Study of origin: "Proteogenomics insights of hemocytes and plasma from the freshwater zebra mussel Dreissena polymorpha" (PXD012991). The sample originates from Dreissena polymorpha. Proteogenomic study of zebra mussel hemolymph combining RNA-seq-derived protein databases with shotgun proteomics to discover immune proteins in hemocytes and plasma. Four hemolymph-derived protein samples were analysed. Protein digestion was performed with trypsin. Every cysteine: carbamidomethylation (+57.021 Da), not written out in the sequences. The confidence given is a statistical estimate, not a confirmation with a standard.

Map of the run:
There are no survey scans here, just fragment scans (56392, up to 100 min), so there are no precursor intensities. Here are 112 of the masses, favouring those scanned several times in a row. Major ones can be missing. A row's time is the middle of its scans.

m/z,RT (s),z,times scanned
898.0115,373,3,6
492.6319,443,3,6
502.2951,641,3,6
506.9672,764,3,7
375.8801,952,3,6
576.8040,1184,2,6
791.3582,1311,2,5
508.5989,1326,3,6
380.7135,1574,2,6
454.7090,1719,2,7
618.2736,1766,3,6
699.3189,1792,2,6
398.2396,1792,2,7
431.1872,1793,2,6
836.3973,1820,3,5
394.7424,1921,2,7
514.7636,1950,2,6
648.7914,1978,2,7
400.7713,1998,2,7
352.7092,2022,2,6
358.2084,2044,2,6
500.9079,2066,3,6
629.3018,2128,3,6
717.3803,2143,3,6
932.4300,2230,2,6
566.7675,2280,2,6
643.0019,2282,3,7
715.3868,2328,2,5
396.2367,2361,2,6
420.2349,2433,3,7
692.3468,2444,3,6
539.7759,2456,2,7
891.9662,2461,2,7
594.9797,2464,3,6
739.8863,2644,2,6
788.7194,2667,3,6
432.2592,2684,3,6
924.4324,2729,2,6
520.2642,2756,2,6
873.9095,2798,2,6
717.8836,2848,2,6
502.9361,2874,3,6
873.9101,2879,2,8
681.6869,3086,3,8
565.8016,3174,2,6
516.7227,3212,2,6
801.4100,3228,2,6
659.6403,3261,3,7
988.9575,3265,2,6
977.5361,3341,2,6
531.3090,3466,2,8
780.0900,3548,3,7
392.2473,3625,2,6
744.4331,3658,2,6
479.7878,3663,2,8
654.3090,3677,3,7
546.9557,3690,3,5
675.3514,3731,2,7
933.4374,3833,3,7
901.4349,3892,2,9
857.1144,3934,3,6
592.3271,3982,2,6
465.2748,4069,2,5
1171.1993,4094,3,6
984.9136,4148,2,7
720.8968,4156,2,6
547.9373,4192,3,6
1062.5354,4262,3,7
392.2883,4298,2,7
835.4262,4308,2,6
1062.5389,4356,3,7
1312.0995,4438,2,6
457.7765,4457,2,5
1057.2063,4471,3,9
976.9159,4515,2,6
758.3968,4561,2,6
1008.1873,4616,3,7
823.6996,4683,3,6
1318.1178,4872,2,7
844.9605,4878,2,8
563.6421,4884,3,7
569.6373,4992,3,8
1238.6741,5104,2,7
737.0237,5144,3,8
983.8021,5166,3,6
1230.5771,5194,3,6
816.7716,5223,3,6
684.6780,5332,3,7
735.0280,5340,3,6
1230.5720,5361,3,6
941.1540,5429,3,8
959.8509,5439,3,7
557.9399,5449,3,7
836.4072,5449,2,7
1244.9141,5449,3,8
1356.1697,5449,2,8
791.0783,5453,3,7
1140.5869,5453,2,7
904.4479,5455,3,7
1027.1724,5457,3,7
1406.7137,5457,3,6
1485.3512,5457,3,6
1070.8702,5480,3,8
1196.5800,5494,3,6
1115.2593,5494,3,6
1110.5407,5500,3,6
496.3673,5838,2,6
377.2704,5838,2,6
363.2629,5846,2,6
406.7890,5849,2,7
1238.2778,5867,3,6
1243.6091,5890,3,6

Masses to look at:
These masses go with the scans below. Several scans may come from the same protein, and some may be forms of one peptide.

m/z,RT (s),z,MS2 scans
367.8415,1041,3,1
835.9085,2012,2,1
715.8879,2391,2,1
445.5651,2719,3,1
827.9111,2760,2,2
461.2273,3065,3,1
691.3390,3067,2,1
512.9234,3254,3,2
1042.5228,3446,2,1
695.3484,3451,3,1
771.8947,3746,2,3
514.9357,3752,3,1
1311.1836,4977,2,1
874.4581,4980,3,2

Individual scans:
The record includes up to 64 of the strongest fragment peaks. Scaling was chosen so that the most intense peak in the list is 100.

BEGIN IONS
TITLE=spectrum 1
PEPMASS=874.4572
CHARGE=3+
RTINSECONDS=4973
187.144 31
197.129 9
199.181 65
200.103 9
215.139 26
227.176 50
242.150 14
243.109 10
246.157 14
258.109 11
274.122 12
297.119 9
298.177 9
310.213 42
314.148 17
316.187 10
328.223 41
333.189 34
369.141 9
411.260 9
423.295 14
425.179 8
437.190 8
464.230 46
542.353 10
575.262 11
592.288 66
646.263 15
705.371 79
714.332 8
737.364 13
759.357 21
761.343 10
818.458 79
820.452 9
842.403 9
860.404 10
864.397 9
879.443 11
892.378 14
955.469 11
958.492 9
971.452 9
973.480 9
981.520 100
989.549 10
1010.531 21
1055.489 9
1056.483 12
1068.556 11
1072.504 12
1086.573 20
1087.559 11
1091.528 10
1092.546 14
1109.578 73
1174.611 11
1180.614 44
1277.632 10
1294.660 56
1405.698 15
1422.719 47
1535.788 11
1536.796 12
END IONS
Assignment: IITITGTEEQIQNAQYLLQMSAR
Probability: 99%
Annotated peaks: 187.144 [int IT-CO], 197.129 [int IT-H2O], 199.181 [a2], 200.103 [int AQ], 215.139 [int IT], 227.176 [b2], 242.150 [int QI], 243.109 [int QN], 246.157 [y2], 258.109 [int EQ], 298.177 [int TIT-H2O], 310.213 [b3-H2O], 314.148 [int QNA], 316.187 [int TIT], 328.223 [b3], 333.189 [y3], 423.295 [b4-H2O], 464.230 [y4], 542.353 [b5], 575.262 [y5-NH3], 592.288 [y5], 705.371 [y6], 818.458 [y7], 981.520 [y8], 1068.556 [b10-H2O], 1086.573 [b10], 1092.546 [y9-NH3], 1109.578 [y9], 1180.614 [y10], 1277.632 [y11-NH3], 1294.660 [y11], 1405.698 [y12-NH3], 1422.719 [y12], 1535.788 [y13], 1536.796 [y13 iso1]

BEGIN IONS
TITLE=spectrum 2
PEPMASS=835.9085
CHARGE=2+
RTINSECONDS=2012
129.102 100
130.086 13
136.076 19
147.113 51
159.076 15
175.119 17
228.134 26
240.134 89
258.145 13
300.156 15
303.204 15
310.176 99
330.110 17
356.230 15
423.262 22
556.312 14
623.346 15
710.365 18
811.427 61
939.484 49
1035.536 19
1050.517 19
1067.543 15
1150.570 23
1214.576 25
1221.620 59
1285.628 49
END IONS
Assignment: ASVQAM[Oxidation]QQTSAEIYK
Probability: 99%
Annotated peaks: 129.102 [y1-H2O], 130.086 [y1-NH3], 136.076 [Y immonium], 147.113 [y1], 159.076 [b2], 228.134 [int VQ], 240.134 [b3-H2O], 258.145 [b3], 310.176 [y2], 423.262 [y3], 623.346 [y5], 710.365 [y6], 811.427 [y7], 939.484 [y8], 1050.517 [y9-NH3], 1067.543 [y9], 1214.576 [y10], 1221.620 [y11-CH4SO], 1285.628 [y11]

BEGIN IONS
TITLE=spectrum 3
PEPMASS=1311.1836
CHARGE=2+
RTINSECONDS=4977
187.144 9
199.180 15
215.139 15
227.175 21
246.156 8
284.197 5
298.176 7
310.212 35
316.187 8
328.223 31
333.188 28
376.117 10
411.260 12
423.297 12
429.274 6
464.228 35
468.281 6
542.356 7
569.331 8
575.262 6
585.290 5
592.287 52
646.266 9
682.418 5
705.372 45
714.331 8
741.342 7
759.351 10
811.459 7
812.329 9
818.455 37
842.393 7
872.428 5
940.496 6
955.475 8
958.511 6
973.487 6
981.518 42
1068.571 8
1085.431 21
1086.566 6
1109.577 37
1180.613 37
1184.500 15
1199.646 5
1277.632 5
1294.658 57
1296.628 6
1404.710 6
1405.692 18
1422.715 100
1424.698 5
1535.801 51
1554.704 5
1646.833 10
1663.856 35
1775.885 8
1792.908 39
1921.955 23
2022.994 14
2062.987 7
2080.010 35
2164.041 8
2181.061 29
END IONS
The same neutral mass as scan 1, in a different charge state and at about the same time. Recurring here: that scan's y6, y7, y8, y9, y10, y11, y12 and y13.
Assignment: IITITGTEEQIQNAQYLLQMSAR
Probability: 99%
Annotated peaks: 187.144 [int IT-CO], 199.180 [a2], 215.139 [int IT], 227.175 [b2], 246.156 [y2], 298.176 [int TIT-H2O], 310.212 [b3-H2O], 316.187 [int TIT], 328.223 [b3], 333.188 [y3], 423.297 [b4-H2O], 429.274 [int ITIT], 464.228 [y4], 542.356 [b5], 575.262 [y5-NH3], 592.287 [y5], 682.418 [b7-H2O], 705.372 [y6], 811.459 [b8-H2O], 818.455 [y7], 940.496 [b9-H2O], 958.511 [b9], 981.518 [y8], 1086.566 [b10], 1109.577 [y9], 1180.613 [y10], 1199.646 [b11], 1277.632 [y11-NH3], 1294.658 [y11], 1404.710 [y12-H2O], 1405.692 [y12-NH3], 1422.715 [y12], 1535.801 [y13], 1646.833 [y14-NH3], 1663.856 [y14], 1775.885 [y15-NH3], 1792.908 [y15], 1921.955 [y16], 2022.994 [y17], 2062.987 [y18-NH3], 2080.010 [y18], 2164.041 [y19-NH3], 2181.061 [y19]

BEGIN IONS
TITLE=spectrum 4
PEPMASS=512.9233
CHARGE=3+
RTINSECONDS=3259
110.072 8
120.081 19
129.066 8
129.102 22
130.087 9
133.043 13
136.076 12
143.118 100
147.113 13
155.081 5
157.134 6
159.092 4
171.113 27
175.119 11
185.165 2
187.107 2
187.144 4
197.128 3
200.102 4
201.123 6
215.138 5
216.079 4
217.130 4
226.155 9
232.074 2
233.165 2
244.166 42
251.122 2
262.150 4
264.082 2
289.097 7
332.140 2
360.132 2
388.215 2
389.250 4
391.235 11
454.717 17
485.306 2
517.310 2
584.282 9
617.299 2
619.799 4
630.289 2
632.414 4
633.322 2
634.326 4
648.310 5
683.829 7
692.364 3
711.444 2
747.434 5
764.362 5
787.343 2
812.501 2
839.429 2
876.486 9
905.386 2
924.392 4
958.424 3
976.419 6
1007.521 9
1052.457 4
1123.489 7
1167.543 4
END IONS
Assignment: GIAGACMEDKLFPK
Probability: 99%
Annotated peaks: 120.081 [F immonium], 129.066 [int AG], 129.102 [y1-H2O], 130.087 [y1-NH3], 133.043 [C(cam) immonium], 143.118 [a2], 147.113 [y1], 171.113 [b2], 200.102 [int AGA], 226.155 [y2-H2O], 232.074 [int AC], 244.166 [y2], 289.097 [int GAC], 360.132 [int AGAC], 391.235 [y3], 584.282 [y9 2+], 619.799 [y10 2+], 632.414 [y5], 648.310 [y11 2+], 683.829 [y12 2+], 747.434 [y6], 876.486 [y7], 1007.521 [y8], 1167.543 [y9]

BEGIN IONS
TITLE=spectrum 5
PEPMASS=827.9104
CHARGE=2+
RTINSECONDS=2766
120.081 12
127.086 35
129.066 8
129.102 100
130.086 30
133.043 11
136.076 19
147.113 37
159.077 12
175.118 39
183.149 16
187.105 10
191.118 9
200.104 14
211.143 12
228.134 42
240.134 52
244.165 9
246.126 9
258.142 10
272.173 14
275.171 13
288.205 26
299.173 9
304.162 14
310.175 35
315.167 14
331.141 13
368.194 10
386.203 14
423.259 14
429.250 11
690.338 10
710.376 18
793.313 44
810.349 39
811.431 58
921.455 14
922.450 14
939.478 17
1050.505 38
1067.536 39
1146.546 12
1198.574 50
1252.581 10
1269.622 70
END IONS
Relative to scan 2, this peptide measures about 16.00 Da lighter. Shared peaks include scan 2's b3, y1, y2, y3, y6, y7, y8 and y9. Moved by the same mass: scan 2's y10 to 1198.574, y11 to 1269.622.
Assignment: ASVQAMQQTSAEIYK
Probability: 99%
Annotated peaks: 129.102 [y1-H2O], 130.086 [y1-NH3], 136.076 [Y immonium], 147.113 [y1], 159.077 [b2], 200.104 [int QA], 228.134 [int VQ], 240.134 [b3-H2O], 258.142 [b3], 299.173 [int VQA], 310.175 [y2], 315.167 [int SVQ], 331.141 [int QAM], 368.194 [b4-H2O], 386.203 [b4], 423.259 [y3], 690.338 [y12-H2O 2+], 710.376 [y6], 811.431 [y7], 921.455 [y8-H2O], 922.450 [y8-NH3], 939.478 [y8], 1050.505 [y9-NH3], 1067.536 [y9], 1198.574 [y10], 1252.581 [y11-NH3], 1269.622 [y11]

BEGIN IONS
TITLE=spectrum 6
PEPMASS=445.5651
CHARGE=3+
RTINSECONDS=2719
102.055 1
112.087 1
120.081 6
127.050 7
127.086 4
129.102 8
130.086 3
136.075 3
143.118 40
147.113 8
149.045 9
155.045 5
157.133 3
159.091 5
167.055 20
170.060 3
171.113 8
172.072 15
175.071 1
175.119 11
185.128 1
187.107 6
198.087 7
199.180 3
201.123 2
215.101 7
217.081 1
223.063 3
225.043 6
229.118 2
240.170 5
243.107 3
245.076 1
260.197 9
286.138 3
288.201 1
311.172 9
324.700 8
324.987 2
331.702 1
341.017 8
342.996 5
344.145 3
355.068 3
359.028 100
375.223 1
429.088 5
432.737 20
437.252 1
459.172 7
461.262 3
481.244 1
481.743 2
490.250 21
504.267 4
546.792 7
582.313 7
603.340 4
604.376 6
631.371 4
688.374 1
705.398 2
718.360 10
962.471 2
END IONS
Assignment: GNALDSEGIFRR
Probability: 99%
Annotated peaks: 102.055 [E immonium], 112.087 [R-NH3 immonium], 120.081 [F immonium], 155.045 [b2-NH3], 172.072 [b2], 175.119 [y1], 243.107 [b3], 324.700 [y5 2+], 432.737 [y7 2+], 461.262 [y3-NH3], 481.244 [y8-H2O 2+], 490.250 [y8 2+], 546.792 [y9 2+], 582.313 [y10 2+], 631.371 [y5-NH3], 962.471 [y8-NH3]

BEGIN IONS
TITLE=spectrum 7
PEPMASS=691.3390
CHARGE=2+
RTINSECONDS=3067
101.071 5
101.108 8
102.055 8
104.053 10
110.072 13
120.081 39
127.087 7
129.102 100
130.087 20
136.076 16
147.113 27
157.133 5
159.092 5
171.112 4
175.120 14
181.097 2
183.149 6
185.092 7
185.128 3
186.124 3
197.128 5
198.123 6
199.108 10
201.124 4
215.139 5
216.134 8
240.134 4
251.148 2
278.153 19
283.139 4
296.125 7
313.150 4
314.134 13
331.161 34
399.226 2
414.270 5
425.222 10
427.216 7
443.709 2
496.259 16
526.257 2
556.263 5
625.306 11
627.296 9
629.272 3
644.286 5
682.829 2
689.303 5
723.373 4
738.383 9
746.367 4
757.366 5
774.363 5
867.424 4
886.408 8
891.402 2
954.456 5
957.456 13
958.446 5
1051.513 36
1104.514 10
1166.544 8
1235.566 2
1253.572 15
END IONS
Assignment: KSDPSEIEAFMK
Probability: 99%
Annotated peaks: 101.108 [a1], 102.055 [E immonium], 104.053 [M immonium], 120.081 [F immonium], 129.102 [y1-H2O], 130.087 [y1-NH3], 147.113 [y1], 185.092 [int PS], 198.123 [b2-H2O], 199.108 [b2-NH3], 216.134 [b2], 278.153 [y2], 313.150 [b3-H2O], 314.134 [b3-NH3], 331.161 [b3], 425.222 [y3], 427.216 [int PSEI], 443.709 [b8 2+], 496.259 [y4], 526.257 [y9 2+], 556.263 [int PSEIE], 625.306 [y5], 627.296 [y11 2+], 644.286 [b6], 682.829 [p-NH3 2+], 738.383 [y6], 757.366 [b7], 867.424 [y7], 886.408 [b8], 954.456 [y8], 957.456 [b9], 1051.513 [y9], 1104.514 [b10], 1166.544 [y10], 1235.566 [b11], 1253.572 [y11]

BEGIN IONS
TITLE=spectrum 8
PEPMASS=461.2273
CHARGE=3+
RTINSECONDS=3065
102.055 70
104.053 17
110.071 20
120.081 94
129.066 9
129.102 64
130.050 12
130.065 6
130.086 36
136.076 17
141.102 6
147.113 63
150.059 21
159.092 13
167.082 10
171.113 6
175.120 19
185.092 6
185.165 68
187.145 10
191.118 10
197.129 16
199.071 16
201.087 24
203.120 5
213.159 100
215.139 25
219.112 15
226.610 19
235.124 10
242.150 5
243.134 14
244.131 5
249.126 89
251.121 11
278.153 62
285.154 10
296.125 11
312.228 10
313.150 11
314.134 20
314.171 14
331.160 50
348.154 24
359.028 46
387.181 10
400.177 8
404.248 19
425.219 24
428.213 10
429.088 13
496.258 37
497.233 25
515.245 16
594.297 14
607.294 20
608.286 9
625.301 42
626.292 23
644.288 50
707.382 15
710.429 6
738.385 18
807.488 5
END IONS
The same neutral mass as scan 7, in a different charge state and at about the same time. The peaks in common include that scan's b3, b6, y1, y2, y3, y4, y5 and y6.
Assignment: KSDPSEIEAFMK
Probability: 99%
Annotated peaks: 102.055 [E immonium], 104.053 [M immonium], 120.081 [F immonium], 129.102 [y1-H2O], 130.086 [y1-NH3], 147.113 [y1], 167.082 [int PS-H2O], 185.092 [int PS], 191.118 [int AF-CO], 201.087 [int EA], 215.139 [int EI-CO], 219.112 [int AF], 243.134 [int EI], 278.153 [y2], 313.150 [y5 2+], 314.134 [b3-NH3], 314.171 [int IEA], 331.160 [b3], 348.154 [int EAF], 425.219 [y3], 428.213 [b4], 496.258 [y4], 497.233 [b5-H2O], 515.245 [b5], 607.294 [y5-H2O], 625.301 [y5], 644.288 [b6], 738.385 [y6]

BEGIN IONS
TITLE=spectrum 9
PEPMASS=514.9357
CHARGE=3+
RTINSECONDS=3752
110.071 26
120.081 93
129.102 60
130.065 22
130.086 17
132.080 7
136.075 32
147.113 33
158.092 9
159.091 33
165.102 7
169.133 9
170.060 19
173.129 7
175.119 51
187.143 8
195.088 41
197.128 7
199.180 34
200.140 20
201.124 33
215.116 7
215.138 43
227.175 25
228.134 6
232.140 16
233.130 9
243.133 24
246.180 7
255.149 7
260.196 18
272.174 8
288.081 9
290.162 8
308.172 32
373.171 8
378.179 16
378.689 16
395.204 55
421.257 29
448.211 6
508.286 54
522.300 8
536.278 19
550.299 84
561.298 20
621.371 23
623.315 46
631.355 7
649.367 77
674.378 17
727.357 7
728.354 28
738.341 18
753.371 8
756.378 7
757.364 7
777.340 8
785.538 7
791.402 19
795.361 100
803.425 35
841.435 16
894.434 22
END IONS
Assignment: HGIIEVVGDDIYGR
Probability: 99%
Annotated peaks: 110.071 [H immonium], 136.075 [Y immonium], 158.092 [y1-NH3], 175.119 [y1], 195.088 [b2], 199.180 [int II-CO], 215.116 [y2-NH3], 215.138 [int IE-CO], 227.175 [int II], 232.140 [y2], 243.133 [int IE], 288.081 [int GDD], 290.162 [b3-H2O], 308.172 [b3], 378.179 [y3-NH3], 395.204 [y3], 421.257 [b4], 508.286 [y4], 522.300 [a5], 550.299 [b5], 621.371 [a6], 623.315 [y5], 631.355 [b6-H2O], 649.367 [b6], 738.341 [y6], 795.361 [y7], 894.434 [y8]

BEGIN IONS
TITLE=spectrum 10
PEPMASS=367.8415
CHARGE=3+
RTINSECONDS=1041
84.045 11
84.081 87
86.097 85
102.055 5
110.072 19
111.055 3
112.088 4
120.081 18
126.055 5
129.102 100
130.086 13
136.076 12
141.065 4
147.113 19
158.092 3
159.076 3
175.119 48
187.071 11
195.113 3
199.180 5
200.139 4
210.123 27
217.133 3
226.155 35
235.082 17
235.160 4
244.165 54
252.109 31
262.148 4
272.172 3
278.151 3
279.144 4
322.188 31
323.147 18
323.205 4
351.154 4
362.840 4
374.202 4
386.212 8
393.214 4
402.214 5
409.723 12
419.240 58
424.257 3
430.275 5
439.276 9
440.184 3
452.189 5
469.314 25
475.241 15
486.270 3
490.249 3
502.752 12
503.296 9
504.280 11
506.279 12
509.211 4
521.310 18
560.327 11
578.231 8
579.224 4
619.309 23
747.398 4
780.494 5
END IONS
Assignment: NHAEGSSPFR
Probability: 99%
Annotated peaks: 84.045 [E-H2O immonium], 102.055 [E immonium], 110.072 [H immonium], 112.088 [R-NH3 immonium], 120.081 [F immonium], 158.092 [y1-NH3], 175.119 [y1], 210.123 [y3 2+], 235.082 [b2-NH3], 252.109 [b2], 322.188 [y2], 323.147 [b3], 402.214 [y3-NH3], 419.240 [y3], 452.189 [b4], 509.211 [b5], 578.231 [b6-H2O]

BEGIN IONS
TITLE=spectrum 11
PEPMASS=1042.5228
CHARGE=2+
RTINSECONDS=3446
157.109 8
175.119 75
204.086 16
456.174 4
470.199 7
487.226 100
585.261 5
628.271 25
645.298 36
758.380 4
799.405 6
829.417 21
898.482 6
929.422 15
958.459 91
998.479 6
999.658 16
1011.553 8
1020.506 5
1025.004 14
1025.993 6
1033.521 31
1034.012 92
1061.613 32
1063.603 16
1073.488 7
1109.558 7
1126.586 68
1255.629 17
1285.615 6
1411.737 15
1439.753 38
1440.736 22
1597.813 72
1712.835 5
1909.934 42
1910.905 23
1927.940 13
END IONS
Assignment: RQSDAQIVIDEALPGSNDR
Probability: 99%
Annotated peaks: 157.109 [y1-H2O], 175.119 [y1], 470.199 [b4-NH3], 487.226 [b4], 628.271 [y6-NH3], 645.298 [y6], 758.380 [y7], 799.405 [b7], 829.417 [y8], 898.482 [b8], 958.459 [y9], 1011.553 [b9], 1033.521 [p-H2O 2+], 1034.012 [p-NH3 2+], 1073.488 [y10], 1109.558 [b10-NH3], 1126.586 [b10], 1255.629 [b11], 1439.753 [b13], 1597.813 [y15], 1712.835 [y16], 1909.934 [b18], 1910.905 [y18-NH3], 1927.940 [y18]

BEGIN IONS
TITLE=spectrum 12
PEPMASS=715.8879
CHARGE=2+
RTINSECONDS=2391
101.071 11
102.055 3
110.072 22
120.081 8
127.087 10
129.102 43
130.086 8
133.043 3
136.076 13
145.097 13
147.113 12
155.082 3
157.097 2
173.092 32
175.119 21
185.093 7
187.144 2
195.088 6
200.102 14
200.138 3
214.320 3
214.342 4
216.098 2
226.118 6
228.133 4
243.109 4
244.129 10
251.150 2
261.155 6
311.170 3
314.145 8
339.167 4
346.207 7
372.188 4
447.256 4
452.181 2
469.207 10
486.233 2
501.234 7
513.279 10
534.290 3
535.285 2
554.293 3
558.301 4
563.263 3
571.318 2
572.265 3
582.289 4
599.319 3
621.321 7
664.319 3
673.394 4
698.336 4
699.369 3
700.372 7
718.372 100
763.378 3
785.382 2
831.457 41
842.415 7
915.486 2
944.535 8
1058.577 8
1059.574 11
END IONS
Assignment: unidentified

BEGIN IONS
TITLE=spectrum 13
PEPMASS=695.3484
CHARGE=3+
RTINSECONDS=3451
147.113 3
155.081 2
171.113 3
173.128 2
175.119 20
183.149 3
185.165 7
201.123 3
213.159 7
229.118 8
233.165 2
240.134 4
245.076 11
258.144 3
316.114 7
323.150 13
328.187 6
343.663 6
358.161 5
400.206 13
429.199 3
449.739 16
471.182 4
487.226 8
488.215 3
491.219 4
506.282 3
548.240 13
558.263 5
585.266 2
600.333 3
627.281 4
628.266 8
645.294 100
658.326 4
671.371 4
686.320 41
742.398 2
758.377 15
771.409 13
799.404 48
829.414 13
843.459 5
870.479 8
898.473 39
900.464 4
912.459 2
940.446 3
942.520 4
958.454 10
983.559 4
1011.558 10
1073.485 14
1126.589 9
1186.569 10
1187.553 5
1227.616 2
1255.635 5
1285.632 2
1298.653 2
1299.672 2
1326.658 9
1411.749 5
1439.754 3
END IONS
The same neutral mass as scan 11, in a different charge state and at about the same time. Recurring here: that scan's b11, b13, y1, y6, y7, y8, y9 and y10.
Assignment: RQSDAQIVIDEALPGSNDR
Probability: 99%
Annotated peaks: 155.081 [int PG], 175.119 [y1], 185.165 [int IV-CO], 201.123 [int ID-CO], 213.159 [int IV], 229.118 [int ID], 245.076 [int DE], 316.114 [int DEA], 323.150 [y6 2+], 328.187 [int VID], 343.663 [b6 2+], 358.161 [int IDE], 400.206 [b7 2+], 429.199 [int IDEA], 449.739 [b8 2+], 471.182 [int PGSND], 487.226 [b4], 491.219 [y4], 506.282 [b9 2+], 548.240 [y5], 558.263 [b5], 627.281 [y6-H2O], 628.266 [y6-NH3], 645.294 [y6], 658.326 [a6], 686.320 [b6], 758.377 [y7], 771.409 [a7], 799.404 [b7], 829.414 [y8], 870.479 [a8], 898.473 [b8], 940.446 [y9-H2O], 958.454 [y9], 983.559 [a9], 1011.558 [b9], 1073.485 [y10], 1126.589 [b10], 1186.569 [y11], 1255.635 [b11], 1285.632 [y12], 1326.658 [b12], 1411.749 [a13], 1439.754 [b13]

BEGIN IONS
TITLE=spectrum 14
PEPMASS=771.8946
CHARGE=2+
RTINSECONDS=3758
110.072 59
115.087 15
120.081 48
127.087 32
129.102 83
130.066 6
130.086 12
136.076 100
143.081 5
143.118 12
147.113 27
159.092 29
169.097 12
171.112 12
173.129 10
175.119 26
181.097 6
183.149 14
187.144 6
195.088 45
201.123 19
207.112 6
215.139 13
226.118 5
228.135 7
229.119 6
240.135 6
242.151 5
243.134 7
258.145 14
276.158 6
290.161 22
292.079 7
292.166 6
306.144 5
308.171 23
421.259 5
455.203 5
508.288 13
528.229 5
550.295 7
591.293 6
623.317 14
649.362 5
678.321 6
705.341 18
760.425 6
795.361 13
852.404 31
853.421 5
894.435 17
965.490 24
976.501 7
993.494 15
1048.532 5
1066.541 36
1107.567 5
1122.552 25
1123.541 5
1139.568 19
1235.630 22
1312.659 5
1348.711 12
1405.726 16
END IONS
Same neutral mass as scan 9, in a different charge state and at about the same time. Recurring here: scan 9's b4, b5, b6, y1, y4, y5, y7 and y8.
Assignment: HGIIEVVGDDIYGR
Probability: 90%
Annotated peaks: 110.072 [H immonium], 136.076 [Y immonium], 143.118 [int GI-CO], 171.112 [int GI], 175.119 [y1], 195.088 [b2], 201.123 [int EV-CO], 215.139 [int IE-CO], 229.119 [int EV], 243.134 [int IE], 290.161 [b3-H2O], 308.171 [b3], 421.259 [b4], 508.288 [y4], 550.295 [b5], 623.317 [y5], 649.362 [b6], 795.361 [y7], 894.435 [y8], 993.494 [y9], 1122.552 [y10], 1235.630 [y11], 1348.711 [y12], 1405.726 [y13]

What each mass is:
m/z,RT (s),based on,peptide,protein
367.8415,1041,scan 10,NHAEGSSPFR,Rho GTPase-activating protein 1 (A0A9D4CYK0)
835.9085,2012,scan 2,ASVQAM[Oxidation]QQTSAEIYK,phosphoenolpyruvate mutase (A0A9D4N7Y8)
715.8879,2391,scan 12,unlabelled,-
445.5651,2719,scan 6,GNALDSEGIFRR,Rho GTPase-activating protein 1 (A0A9D4CYK0)
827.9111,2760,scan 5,ASVQAMQQTSAEIYK,phosphoenolpyruvate mutase (A0A9D4N7Y8)
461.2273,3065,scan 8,KSDPSEIEAFMK,phosphoenolpyruvate mutase (A0A9D4N7Y8)
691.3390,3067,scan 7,KSDPSEIEAFMK,phosphoenolpyruvate mutase (A0A9D4N7Y8)
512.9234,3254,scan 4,GIAGACMEDKLFPK,phosphoenolpyruvate mutase (A0A9D4N7Y8)
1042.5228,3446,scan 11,RQSDAQIVIDEALPGSNDR,K Homology domain-containing protein (A0A9D4QTD2)
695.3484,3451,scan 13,RQSDAQIVIDEALPGSNDR,K Homology domain-containing protein (A0A9D4QTD2)
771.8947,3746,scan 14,HGIIEVVGDDIYGR,Rho GTPase-activating protein 1 (A0A9D4CYK0)
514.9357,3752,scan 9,HGIIEVVGDDIYGR,Rho GTPase-activating protein 1 (A0A9D4CYK0)
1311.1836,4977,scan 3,IITITGTEEQIQNAQYLLQMSAR,K Homology domain-containing protein (A0A9D4QTD2)
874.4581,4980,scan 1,IITITGTEEQIQNAQYLLQMSAR,K Homology domain-containing protein (A0A9D4QTD2)

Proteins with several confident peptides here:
- Scans 1, 3, 11 and 13: 2 peptides of K Homology domain-containing protein (DPMN_115879, A0A9D4QTD2). These scans cover residues 143-184 of its 195 residues.
- Scans 2, 4, 5, 7 and 8: 3 peptides of phosphoenolpyruvate mutase (DPMN_014775, A0A9D4N7Y8). These scans cover residues 150-163, 236-247 and 287-301 of its 338 residues.
- Scans 6, 9, 10 and 14: 3 peptides of Rho GTPase-activating protein 1 (DPMN_040948, A0A9D4CYK0). These scans cover residues 73-82, 122-135 and 323-334 of its 487 residues.